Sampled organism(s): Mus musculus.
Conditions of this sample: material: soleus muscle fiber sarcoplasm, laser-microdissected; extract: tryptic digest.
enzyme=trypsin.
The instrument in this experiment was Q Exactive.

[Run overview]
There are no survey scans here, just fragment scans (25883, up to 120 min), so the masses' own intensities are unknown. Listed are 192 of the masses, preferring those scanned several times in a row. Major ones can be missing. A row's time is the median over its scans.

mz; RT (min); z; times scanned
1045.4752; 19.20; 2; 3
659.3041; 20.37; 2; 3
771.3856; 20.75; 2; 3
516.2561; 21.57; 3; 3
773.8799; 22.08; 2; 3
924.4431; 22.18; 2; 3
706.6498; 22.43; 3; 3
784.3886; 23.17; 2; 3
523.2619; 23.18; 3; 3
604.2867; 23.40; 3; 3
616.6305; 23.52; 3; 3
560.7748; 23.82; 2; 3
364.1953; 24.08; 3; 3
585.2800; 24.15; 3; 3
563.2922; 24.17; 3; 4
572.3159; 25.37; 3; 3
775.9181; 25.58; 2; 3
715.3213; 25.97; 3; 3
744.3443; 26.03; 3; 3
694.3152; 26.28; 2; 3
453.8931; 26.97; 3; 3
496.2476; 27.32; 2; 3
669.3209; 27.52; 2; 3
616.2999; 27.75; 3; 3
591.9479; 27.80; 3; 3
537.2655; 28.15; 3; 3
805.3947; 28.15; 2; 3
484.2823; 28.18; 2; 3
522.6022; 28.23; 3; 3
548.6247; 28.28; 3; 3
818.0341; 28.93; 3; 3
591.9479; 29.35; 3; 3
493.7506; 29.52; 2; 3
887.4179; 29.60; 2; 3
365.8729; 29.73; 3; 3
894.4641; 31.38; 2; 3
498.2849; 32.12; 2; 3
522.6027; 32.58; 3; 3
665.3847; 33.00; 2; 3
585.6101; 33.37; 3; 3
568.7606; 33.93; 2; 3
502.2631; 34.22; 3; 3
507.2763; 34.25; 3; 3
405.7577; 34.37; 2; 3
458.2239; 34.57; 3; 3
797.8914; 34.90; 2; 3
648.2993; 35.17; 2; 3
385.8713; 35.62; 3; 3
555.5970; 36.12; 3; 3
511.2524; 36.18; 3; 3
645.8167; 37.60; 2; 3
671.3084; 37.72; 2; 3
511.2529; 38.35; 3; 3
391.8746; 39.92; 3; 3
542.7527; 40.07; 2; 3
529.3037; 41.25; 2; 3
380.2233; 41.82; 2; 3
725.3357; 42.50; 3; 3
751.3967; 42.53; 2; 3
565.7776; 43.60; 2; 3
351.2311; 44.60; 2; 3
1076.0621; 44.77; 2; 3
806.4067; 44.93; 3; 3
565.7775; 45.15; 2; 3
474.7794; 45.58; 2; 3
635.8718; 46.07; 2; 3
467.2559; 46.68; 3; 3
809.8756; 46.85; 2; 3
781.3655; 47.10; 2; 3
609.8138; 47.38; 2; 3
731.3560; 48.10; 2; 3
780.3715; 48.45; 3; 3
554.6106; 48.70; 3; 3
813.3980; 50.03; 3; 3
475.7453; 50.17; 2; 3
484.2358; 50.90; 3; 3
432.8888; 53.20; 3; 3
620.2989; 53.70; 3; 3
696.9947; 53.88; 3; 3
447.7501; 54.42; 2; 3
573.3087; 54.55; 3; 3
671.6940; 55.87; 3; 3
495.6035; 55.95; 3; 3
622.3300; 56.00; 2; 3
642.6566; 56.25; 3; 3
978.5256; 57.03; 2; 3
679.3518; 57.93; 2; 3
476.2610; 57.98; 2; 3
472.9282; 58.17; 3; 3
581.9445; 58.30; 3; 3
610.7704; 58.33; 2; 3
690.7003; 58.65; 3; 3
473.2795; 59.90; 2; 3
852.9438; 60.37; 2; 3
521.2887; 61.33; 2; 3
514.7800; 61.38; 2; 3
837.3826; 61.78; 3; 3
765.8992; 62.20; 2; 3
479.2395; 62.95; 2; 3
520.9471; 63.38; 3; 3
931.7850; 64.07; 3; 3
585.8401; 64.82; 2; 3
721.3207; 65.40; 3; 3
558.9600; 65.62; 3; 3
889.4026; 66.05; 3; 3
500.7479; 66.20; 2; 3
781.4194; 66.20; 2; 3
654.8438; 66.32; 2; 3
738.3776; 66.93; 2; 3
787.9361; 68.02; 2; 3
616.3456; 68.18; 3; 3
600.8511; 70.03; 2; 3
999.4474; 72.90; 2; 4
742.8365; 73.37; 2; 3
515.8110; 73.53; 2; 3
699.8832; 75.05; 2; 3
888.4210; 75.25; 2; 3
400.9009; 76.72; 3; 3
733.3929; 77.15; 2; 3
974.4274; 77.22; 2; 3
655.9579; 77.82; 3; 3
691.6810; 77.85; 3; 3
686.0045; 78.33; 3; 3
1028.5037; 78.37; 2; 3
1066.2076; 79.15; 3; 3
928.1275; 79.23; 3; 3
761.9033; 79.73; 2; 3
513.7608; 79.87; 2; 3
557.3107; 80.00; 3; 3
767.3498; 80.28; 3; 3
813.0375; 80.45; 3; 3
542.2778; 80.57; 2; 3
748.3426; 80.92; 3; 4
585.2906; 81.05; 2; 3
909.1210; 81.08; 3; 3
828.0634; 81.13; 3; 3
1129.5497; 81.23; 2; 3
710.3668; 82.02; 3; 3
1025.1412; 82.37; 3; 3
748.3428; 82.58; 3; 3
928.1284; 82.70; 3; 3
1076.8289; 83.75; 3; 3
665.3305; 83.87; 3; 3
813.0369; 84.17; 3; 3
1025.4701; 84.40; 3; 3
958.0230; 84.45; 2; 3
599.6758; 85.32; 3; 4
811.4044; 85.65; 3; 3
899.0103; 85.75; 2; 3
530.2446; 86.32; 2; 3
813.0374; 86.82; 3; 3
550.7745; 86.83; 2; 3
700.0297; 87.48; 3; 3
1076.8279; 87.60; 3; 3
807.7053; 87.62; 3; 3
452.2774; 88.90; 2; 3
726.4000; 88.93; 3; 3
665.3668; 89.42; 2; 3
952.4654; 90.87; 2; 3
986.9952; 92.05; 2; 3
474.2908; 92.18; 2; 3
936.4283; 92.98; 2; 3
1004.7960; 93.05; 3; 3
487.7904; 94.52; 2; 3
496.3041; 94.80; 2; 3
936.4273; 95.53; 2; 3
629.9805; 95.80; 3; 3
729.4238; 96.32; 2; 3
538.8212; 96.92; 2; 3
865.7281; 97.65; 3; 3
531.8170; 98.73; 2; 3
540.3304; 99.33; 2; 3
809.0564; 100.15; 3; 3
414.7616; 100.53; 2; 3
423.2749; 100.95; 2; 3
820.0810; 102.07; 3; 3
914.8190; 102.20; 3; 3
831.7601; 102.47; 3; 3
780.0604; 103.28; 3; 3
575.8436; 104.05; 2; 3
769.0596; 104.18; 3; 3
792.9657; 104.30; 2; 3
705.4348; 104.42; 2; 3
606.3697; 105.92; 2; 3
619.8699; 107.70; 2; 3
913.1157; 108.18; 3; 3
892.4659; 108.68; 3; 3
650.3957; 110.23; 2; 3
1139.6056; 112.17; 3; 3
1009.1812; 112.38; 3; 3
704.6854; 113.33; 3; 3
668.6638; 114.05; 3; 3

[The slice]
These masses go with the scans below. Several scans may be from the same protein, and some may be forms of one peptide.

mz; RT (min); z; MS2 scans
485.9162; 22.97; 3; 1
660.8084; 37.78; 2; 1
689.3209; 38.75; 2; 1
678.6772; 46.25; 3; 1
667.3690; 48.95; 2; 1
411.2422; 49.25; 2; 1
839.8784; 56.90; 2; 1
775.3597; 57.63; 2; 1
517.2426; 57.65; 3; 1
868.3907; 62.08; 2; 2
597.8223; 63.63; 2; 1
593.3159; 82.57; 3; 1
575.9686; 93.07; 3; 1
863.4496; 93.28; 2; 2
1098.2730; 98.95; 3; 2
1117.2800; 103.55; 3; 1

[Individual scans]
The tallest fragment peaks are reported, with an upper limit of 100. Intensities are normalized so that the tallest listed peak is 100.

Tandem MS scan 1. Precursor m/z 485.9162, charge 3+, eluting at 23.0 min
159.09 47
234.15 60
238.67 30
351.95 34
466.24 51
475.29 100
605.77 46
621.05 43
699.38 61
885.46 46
Possible identities: {"GKGEQAWSHAGISK": "90%"}
Protein: Titin (Ttn, A2ASS6)
Fragment ions:
- Imm-W, 159.09
- y2+, 234.15
- y5+, 475.29
- y7+, 699.38
- y8+, 885.46

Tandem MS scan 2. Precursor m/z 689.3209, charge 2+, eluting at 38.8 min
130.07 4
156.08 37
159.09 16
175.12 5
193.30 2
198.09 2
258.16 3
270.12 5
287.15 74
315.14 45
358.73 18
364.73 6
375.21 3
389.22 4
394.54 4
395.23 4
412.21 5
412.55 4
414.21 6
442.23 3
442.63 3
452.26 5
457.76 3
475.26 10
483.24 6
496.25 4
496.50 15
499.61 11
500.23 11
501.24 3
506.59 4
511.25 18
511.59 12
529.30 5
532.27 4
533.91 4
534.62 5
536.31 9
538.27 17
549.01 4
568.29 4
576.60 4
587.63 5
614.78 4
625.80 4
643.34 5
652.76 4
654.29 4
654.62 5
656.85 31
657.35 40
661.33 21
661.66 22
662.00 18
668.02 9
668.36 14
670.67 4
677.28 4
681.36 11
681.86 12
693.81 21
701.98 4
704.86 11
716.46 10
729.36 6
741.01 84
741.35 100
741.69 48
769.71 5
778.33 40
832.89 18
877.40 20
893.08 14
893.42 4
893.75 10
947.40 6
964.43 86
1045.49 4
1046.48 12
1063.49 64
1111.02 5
Possible identities: {"[Carbamidomethyl]-AWVSVTNNC[Carbamidomethyl]NR": "55%", "other": "45%"}
Protein: Titin (Ttn, A2ASS6), if the peptide is right
Fragment ions:
- Imm-W, 159.09
- y1+, 175.12
- a2+, 287.15
- b2+, 315.14
- b3+, 414.21
- b4-H2O+, 483.24
- b4+, 501.24
- y5+, 677.28
- y6+, 778.33
- y7+, 877.40
- y8-NH3+, 947.40
- y8+, 964.43
- y9-H2O+, 1045.49
- y9-NH3+, 1046.48
- y9+, 1063.49

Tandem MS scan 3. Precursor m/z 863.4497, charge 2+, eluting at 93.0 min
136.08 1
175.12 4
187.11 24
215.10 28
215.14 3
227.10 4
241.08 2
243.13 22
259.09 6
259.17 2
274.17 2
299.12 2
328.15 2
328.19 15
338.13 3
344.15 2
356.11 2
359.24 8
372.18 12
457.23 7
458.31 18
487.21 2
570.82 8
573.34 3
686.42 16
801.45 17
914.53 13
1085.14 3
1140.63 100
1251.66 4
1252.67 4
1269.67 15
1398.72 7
Possible identities: {"DVLEEPEIDLDVALR": "99%"}
Protein: Titin (Ttn, A2ASS6)
Fragment ions:
- y1+, 175.12
- a2+, 187.11
- b2+, 215.10
- internal LE-CO, 215.14
- internal EP, 227.10
- internal EE-H2O, 241.08
- internal LE, 243.13
- internal EE, 259.09
- b3+, 328.19
- internal DLD, 344.15
- y3+, 359.24
- internal LEE, 372.18
- b4+, 457.23
- y4+, 458.31
- y10++, 570.82
- y5+, 573.34
- y6+, 686.42
- y7+, 801.45
- y8+, 914.53
- y10+, 1140.63
- y11-H2O+, 1251.66
- y11-H2O+ 13C, 1252.67
- y11+, 1269.67
- y12+, 1398.72

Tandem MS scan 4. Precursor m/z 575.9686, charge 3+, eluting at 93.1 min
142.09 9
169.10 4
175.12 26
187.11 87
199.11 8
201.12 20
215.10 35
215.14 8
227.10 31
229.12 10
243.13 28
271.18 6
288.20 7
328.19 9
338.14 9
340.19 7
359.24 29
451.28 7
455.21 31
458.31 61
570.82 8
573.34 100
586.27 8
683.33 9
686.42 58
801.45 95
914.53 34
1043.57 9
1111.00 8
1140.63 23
The same neutral mass as scan 3, in a different charge state and at about the same time. The peaks in common include scan 3's y3+, y4+, y5+, y6+, y7+, y8+, y10+ and y10++.
Possible identities: {"DVLEEPEIDLDVALR": "99%"}
Protein: Titin (Ttn, A2ASS6)
Fragment ions:
- y1+, 175.12
- a2+, 187.11
- internal EP-CO, 199.11
- internal ID-CO, 201.12
- b2+, 215.10
- internal LE-CO, 215.14
- internal EP, 227.10
- internal ID, 229.12
- internal LE, 243.13
- y2-NH3+, 271.18
- y2+, 288.20
- b3+, 328.19
- internal PEI, 340.19
- y3+, 359.24
- internal PEID, 455.21
- y4+, 458.31
- y10++, 570.82
- y5+, 573.34
- b5+, 586.27
- b6+, 683.33
- y6+, 686.42
- y7+, 801.45
- y8+, 914.53
- y9+, 1043.57
- y10+, 1140.63

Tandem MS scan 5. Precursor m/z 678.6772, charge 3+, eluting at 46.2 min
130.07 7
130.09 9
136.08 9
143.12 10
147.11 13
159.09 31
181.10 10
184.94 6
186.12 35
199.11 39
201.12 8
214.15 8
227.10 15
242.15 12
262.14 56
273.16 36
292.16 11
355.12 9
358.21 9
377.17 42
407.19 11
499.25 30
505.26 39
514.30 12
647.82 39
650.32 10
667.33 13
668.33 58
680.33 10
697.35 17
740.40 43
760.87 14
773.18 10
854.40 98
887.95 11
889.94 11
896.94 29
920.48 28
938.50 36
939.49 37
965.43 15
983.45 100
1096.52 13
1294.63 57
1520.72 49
Possible identities: {"AGISGKPEPTIEWYKDDK": "99%"}
Protein: Titin (Ttn, A2ASS6)
Fragment ions:
- y1-NH3+, 130.09
- Imm-Y, 136.08
- y1+, 147.11
- Imm-W, 159.09
- internal PT-H2O, 181.10
- internal GK, 186.12
- internal PT, 199.11
- internal IS, 201.12
- a3+, 214.15
- internal PE, 227.10
- b3+, 242.15
- y2+, 262.14
- internal SGK, 273.16
- internal YK, 292.16
- y3+, 377.17
- internal YKD, 407.19
- y4+, 505.26
- b6+, 514.30
- y10++, 647.82
- y5-H2O+, 650.32
- internal PEPTIE, 667.33
- y5+, 668.33
- b8+, 740.40
- y12++, 760.87
- y6+, 854.40
- y15++, 896.94
- b10-H2O+, 920.48
- b10+, 938.50
- b10+ 13C, 939.49
- y7-H2O+, 965.43
- y7+, 983.45
- y8+, 1096.52
- y10+, 1294.63
- y12+, 1520.72

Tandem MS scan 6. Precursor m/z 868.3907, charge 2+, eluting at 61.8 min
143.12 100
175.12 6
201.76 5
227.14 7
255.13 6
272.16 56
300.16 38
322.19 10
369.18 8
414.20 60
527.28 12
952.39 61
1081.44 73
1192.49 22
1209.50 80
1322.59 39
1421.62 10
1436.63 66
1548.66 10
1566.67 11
Possible identities: {"[Carbamidomethyl]-IENLQEGC[Carbamidomethyl]SYYFR": "55%", "IE[Carbamidomethyl]NLQEGC[Carbamidomethyl]SYYFR": "15%", "other": "30%"}
Localization is not certain.
Protein: Titin (Ttn, A2ASS6), if the peptide is right
Fragment ions, taking the likeliest candidate:
- a1+, 143.12
- y1+, 175.12
- a2+, 272.16
- b2+, 300.16
- y2+, 322.19
- b3+, 414.20
- b4+, 527.28
- y7+, 952.39
- y8+, 1081.44
- y9+, 1209.50
- y10+, 1322.59
- y11+, 1436.63

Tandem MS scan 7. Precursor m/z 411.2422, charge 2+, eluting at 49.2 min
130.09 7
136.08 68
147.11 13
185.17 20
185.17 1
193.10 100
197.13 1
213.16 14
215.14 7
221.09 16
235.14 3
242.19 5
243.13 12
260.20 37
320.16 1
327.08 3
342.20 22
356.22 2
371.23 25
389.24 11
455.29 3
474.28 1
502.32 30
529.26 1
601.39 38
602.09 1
Possible identities: {"GYVIELK": "99%"}
Protein: Titin (Ttn, A2ASS6)
Fragment ions:
- y1-NH3+, 130.09
- Imm-Y, 136.08
- y1+, 147.11
- internal VI-CO, 185.17
- a2+, 193.10
- internal VI, 213.16
- internal IE-CO, 215.14
- b2+, 221.09
- y2-H2O+, 242.19
- internal IE, 243.13
- y2+, 260.20
- b3+, 320.16
- internal VIE, 342.20
- internal IEL, 356.22
- y3-H2O+, 371.23
- y3+, 389.24
- internal VIEL, 455.29
- y4+, 502.32
- y5+, 601.39

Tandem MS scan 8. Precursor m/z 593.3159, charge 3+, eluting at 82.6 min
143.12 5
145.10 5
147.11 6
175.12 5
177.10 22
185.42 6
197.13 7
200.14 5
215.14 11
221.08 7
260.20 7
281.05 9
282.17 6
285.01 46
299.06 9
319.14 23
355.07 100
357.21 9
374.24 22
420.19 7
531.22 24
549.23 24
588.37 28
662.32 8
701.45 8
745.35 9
Possible identities: {"[Carbamidomethyl]-FNTEITAENLTINLK": "75%", "other": "25%"}
Protein: Titin (Ttn, A2ASS6), if the peptide is right
Fragment ions:
- y1+, 147.11
- a1+, 177.10
- internal IT-H2O, 197.13
- internal IT, 215.14
- y2+, 260.20
- b2+, 319.14
- y3-NH3+, 357.21
- y3+, 374.24
- b3+, 420.19
- b4-H2O+, 531.22
- b4+, 549.23
- y5+, 588.37
- b5+, 662.32
- y6+, 701.45
- b6-H2O+, 745.35

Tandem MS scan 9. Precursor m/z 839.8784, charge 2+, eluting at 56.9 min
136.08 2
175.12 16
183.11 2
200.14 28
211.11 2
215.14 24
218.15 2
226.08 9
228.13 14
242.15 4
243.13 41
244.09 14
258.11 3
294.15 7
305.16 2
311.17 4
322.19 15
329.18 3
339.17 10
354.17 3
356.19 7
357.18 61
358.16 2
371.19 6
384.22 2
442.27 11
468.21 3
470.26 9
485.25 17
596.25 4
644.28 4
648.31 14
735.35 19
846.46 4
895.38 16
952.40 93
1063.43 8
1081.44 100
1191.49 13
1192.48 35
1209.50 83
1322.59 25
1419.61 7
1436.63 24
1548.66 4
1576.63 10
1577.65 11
Possible identities: {"IENLQEGC[Carbamidomethyl]SYYFR": "99%"}
Protein: Titin (Ttn, A2ASS6)
Fragment ions:
- Imm-Y, 136.08
- y1+, 175.12
- internal NL-CO, 200.14
- a2+, 215.14
- internal EN-H2O, 226.08
- internal NL, 228.13
- internal LQ, 242.15
- b2+, 243.13
- internal EN, 244.09
- internal QE, 258.11
- y2-NH3+, 305.16
- y2+, 322.19
- a3+, 329.18
- b3-H2O+, 339.17
- internal NLQ, 356.19
- b3+, 357.18
- internal LQE, 371.19
- a4+, 442.27
- b4+, 470.26
- y3+, 485.25
- y9-H2O++, 596.25
- y4+, 648.31
- y5+, 735.35
- y6+, 895.38
- y7+, 952.40
- y8-H2O+, 1063.43
- y8+, 1081.44
- y9-H2O+, 1191.49
- y9-NH3+, 1192.48
- y9+, 1209.50
- y10+, 1322.59
- y11-NH3+, 1419.61
- y11+, 1436.63
- y12-NH3+, 1548.66

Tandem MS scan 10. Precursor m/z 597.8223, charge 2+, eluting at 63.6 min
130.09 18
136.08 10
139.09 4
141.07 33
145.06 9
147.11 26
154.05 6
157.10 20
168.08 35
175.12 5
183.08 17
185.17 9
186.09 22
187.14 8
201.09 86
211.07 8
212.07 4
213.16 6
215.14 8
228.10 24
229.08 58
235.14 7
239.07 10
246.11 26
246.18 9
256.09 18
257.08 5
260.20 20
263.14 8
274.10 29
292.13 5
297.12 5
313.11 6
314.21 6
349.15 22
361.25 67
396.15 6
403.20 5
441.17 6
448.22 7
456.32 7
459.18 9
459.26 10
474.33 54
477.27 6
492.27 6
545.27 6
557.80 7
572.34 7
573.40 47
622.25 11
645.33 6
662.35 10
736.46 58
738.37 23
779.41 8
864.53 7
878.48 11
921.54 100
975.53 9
Possible identities: {"[Carbamidomethyl]-DTGQYVLTLK": "60%", "D[Carbamidomethyl]TGQYVLTLK": "10%", "other": "30%"}
Localization is not certain.
Protein: Titin (Ttn, A2ASS6), if the peptide is right
Fragment ions, taking the likeliest candidate:
- y1-NH3+, 130.09
- Imm-Y, 136.08
- a1+, 145.06
- y1+, 147.11
- internal VL-CO, 185.17
- internal GQ, 186.09
- internal LT-CO, 187.14
- internal VL, 213.16
- internal LT, 215.14
- internal YV-CO, 235.14
- a2+, 246.11
- b2-H2O+, 256.09
- y2+, 260.20
- internal YV, 263.14
- b2+, 274.10
- internal QY, 292.13
- b3-H2O+, 313.11
- internal VLT, 314.21
- internal GQY, 349.15
- y3+, 361.25
- b4-H2O+, 441.17
- internal GQYV, 448.22
- y4-H2O+, 456.32
- b4+, 459.18
- y4+, 474.33
- internal YVLT, 477.27
- y5+, 573.40
- b5+, 622.25
- y6+, 736.46
- y7+, 864.53
- y8+, 921.54

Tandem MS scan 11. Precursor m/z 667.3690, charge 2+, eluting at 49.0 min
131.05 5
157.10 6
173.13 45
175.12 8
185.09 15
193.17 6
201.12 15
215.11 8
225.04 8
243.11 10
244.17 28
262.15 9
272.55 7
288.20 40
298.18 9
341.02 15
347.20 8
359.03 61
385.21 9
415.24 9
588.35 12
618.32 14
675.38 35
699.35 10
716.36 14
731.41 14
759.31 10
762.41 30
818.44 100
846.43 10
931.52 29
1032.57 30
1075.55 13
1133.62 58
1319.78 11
Possible identities: {"TVTTLSIK[Formyl]EASR": "90%"}
Protein: Titin (Ttn, A2ASS6)
Fragment ions:
- a2+, 173.13
- y1+, 175.12
- b2+, 201.12
- y2+, 262.15
- b4-H2O+, 385.21
- y5+, 618.32
- y6+, 731.41
- y7+, 818.44
- y8+, 931.52
- y9+, 1032.57
- y10+, 1133.62

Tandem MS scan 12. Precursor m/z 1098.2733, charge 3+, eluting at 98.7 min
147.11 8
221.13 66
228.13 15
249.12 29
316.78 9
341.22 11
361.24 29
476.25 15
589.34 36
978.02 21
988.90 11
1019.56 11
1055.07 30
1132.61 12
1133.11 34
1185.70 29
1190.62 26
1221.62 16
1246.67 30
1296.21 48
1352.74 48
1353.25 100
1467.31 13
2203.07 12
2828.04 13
Possible identities: {"TFINIIVLDRPGPPTGPVAISDITEESVTLK": "90%"}
Protein: Titin (Ttn, A2ASS6)
Fragment ions:
- y1+, 147.11
- a2+, 221.13
- internal IN, 228.13
- b2+, 249.12
- internal INI, 341.22
- y3+, 361.24
- b4+, 476.25
- b5+, 589.34
- y9+, 1019.56
- y22++, 1132.61
- b10+, 1185.70
- y11+, 1221.62
- y24++, 1246.67
- y25++, 1296.21
- y26++, 1352.74
- y26++ 13C, 1353.25

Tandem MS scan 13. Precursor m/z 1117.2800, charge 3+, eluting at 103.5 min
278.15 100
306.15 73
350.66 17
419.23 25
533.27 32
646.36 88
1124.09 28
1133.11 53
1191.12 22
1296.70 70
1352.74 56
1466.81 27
Possible identities: {"[Carbamidomethyl]-TFINIIVLDRPGPPTGPVAISDITEESVTLK": "35%", "other": "65%"}
Protein: Titin (Ttn, A2ASS6), if the peptide is right
Fragment ions:
- a2+, 278.15
- b2+, 306.15
- b3+, 419.23
- b4+, 533.27
- b5+, 646.36
- y22-NH3++, 1124.09
- y26++, 1352.74

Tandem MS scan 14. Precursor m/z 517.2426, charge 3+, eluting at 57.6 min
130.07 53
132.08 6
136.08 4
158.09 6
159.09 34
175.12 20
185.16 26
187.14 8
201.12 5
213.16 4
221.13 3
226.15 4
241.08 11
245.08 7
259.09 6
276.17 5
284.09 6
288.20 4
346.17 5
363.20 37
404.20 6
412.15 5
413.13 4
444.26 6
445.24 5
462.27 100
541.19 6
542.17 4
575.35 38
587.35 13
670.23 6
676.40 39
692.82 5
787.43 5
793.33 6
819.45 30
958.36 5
Possible identities: {"QGDEEEWTIVSTR": "99%"}
Protein: Titin (Ttn, A2ASS6)
Fragment ions:
- a2+, 158.09
- Imm-W, 159.09
- y1+, 175.12
- internal IV-CO, 185.16
- internal IV, 213.16
- internal EE-H2O, 241.08
- internal DE, 245.08
- internal EE, 259.09
- y2+, 276.17
- b3-NH3+, 284.09
- y3-NH3+, 346.17
- y3+, 363.20
- b4-H2O+, 412.15
- b4-NH3+, 413.13
- y4-H2O+, 444.26
- y4-NH3+, 445.24
- y4+, 462.27
- b5-H2O+, 541.19
- b5-NH3+, 542.17
- y5+, 575.35
- b6-H2O+, 670.23
- y6+, 676.40

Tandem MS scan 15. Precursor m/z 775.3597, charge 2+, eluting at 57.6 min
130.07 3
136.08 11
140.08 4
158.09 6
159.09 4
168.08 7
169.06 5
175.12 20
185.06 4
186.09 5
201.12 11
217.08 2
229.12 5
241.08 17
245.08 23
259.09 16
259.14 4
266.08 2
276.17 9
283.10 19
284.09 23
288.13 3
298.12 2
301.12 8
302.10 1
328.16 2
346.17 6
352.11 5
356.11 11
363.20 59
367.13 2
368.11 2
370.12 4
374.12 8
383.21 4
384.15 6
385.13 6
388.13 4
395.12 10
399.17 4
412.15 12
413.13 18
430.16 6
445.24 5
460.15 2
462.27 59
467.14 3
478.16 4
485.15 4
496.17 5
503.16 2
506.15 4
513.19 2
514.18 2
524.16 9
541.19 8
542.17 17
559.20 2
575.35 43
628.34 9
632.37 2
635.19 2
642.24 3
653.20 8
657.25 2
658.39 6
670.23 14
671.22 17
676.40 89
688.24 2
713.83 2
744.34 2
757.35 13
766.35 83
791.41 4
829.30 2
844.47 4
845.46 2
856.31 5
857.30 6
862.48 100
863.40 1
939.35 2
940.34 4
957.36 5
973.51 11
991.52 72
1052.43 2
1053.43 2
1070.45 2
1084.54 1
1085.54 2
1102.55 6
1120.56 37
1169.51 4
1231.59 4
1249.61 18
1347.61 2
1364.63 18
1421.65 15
Same neutral mass as scan 14, at another charge and at about the same time. Recurring here: that scan's y1+, y2+, y3+, y4+, y5+ and y6+.
Possible identities: {"QGDEEEWTIVSTR": "99%"}
Protein: Titin (Ttn, A2ASS6)
Fragment ions:
- a2+, 158.09
- Imm-W, 159.09
- b2-H2O+, 168.08
- b2-NH3+, 169.06
- y1+, 175.12
- b2+, 186.09
- internal DE-CO, 217.08
- internal EE-H2O, 241.08
- internal DE, 245.08
- internal EE, 259.09
- y2-NH3+, 259.14
- y2+, 276.17
- b3-H2O+, 283.10
- b3-NH3+, 284.09
- internal WT, 288.13
- b3+, 301.12
- internal GDE, 302.10
- y3-NH3+, 346.17
- internal DEE-H2O, 356.11
- y3+, 363.20
- internal EEE-H2O, 370.12
- internal DEE, 374.12
- internal EEE, 388.13
- b4-H2O+, 412.15
- b4-NH3+, 413.13
- b4+, 430.16
- y4-NH3+, 445.24
- y4+, 462.27
- internal DEEE, 503.16
- b5-H2O+, 541.19
- b5-NH3+, 542.17
- b5+, 559.20
- y5+, 575.35
- y6-H2O+, 658.39
- b6-H2O+, 670.23
- b6-NH3+, 671.22
- y6+, 676.40
- b6+, 688.24
- prec-H2O++, 766.35
- y7-H2O+, 844.47
- y7-NH3+, 845.46
- b7-H2O+, 856.31
- b7-NH3+, 857.30
- y7+, 862.48
- b8-H2O+, 957.36
- y8-H2O+, 973.51
- y8+, 991.52
- b9-H2O+, 1070.45
- y9-H2O+, 1102.55
- y9+, 1120.56
- b10-H2O+, 1169.51
- y10-H2O+, 1231.59
- y10+, 1249.61
- y11-NH3+, 1347.61
- y11+, 1364.63
- y12+, 1421.65

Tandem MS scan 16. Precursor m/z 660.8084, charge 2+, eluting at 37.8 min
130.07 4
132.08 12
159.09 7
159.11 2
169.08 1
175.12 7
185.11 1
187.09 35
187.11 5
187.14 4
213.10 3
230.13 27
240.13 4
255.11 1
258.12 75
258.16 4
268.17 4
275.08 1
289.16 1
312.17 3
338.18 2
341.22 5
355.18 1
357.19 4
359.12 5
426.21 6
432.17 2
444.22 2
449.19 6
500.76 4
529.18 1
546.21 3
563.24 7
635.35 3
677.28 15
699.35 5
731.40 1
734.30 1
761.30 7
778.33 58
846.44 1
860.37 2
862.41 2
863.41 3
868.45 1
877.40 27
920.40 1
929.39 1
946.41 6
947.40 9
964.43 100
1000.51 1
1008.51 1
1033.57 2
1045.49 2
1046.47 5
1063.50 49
Possible identities: {"AWVSVTNNC[Carbamidomethyl]NR": "99%"}
Protein: Titin (Ttn, A2ASS6)
Fragment ions:
- Imm-W, 159.09
- internal VS-CO, 159.11
- y1+, 175.12
- internal VS, 187.11
- a2+, 230.13
- b2+, 258.12
- internal NC[Carbamidomethyl], 275.08
- y2+, 289.16
- b3+, 357.19
- b4-H2O+, 426.21
- y3-NH3+, 432.17
- b4+, 444.22
- y3+, 449.19
- y4-NH3+, 546.21
- y4+, 563.24
- y5+, 677.28
- y6-NH3+, 761.30
- y6+, 778.33
- y7-NH3+, 860.37
- y7+, 877.40
- y8-H2O+, 946.41
- y8-NH3+, 947.40
- y8+, 964.43
- y9-H2O+, 1045.49
- y9-NH3+, 1046.47
- y9+, 1063.50

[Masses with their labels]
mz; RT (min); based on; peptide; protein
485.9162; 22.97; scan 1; GKGEQAWSHAGISK; Ttn
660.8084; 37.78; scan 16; AWVSVTNNC[Carbamidomethyl]NR; Ttn
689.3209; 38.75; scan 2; [Carbamidomethyl]-AWVSVTNNC[Carbamidomethyl]NR (uncertain); Ttn, if the peptide is right
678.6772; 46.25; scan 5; AGISGKPEPTIEWYKDDK; Ttn
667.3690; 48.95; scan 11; TVTTLSIK[Formyl]EASR; Ttn
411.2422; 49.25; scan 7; GYVIELK; Ttn
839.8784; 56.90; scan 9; IENLQEGC[Carbamidomethyl]SYYFR; Ttn
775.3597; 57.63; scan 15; QGDEEEWTIVSTR; Ttn
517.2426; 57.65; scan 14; QGDEEEWTIVSTR; Ttn
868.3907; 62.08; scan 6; [Carbamidomethyl]-IENLQEGC[Carbamidomethyl]SYYFR (uncertain); Ttn, if the peptide is right
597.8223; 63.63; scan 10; [Carbamidomethyl]-DTGQYVLTLK (uncertain); Ttn, if the peptide is right
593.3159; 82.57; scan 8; [Carbamidomethyl]-FNTEITAENLTINLK (uncertain); Ttn, if the peptide is right
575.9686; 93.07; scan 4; DVLEEPEIDLDVALR; Ttn
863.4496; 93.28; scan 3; DVLEEPEIDLDVALR; Ttn
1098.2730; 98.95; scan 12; TFINIIVLDRPGPPTGPVAISDITEESVTLK; Ttn
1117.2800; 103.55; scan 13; [Carbamidomethyl]-TFINIIVLDRPGPPTGPVAISDITEESVTLK (only a guess); Ttn, if the peptide is right

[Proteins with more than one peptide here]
- Scans 1, 3, 4, 5, 7, 9, 11, 12, 14, 15 and 16: 9 peptides of Titin (Ttn, A2ASS6). These scans cover residues 26825-26831, 27048-27060, 27237-27248, 28112-28122, 28349-28379, 28683-28700, 28996-29008, 29053-29067 and 29292-29305 of its 35213 residues. Scans 2, 6, 8, 10 and 13 may belong here too.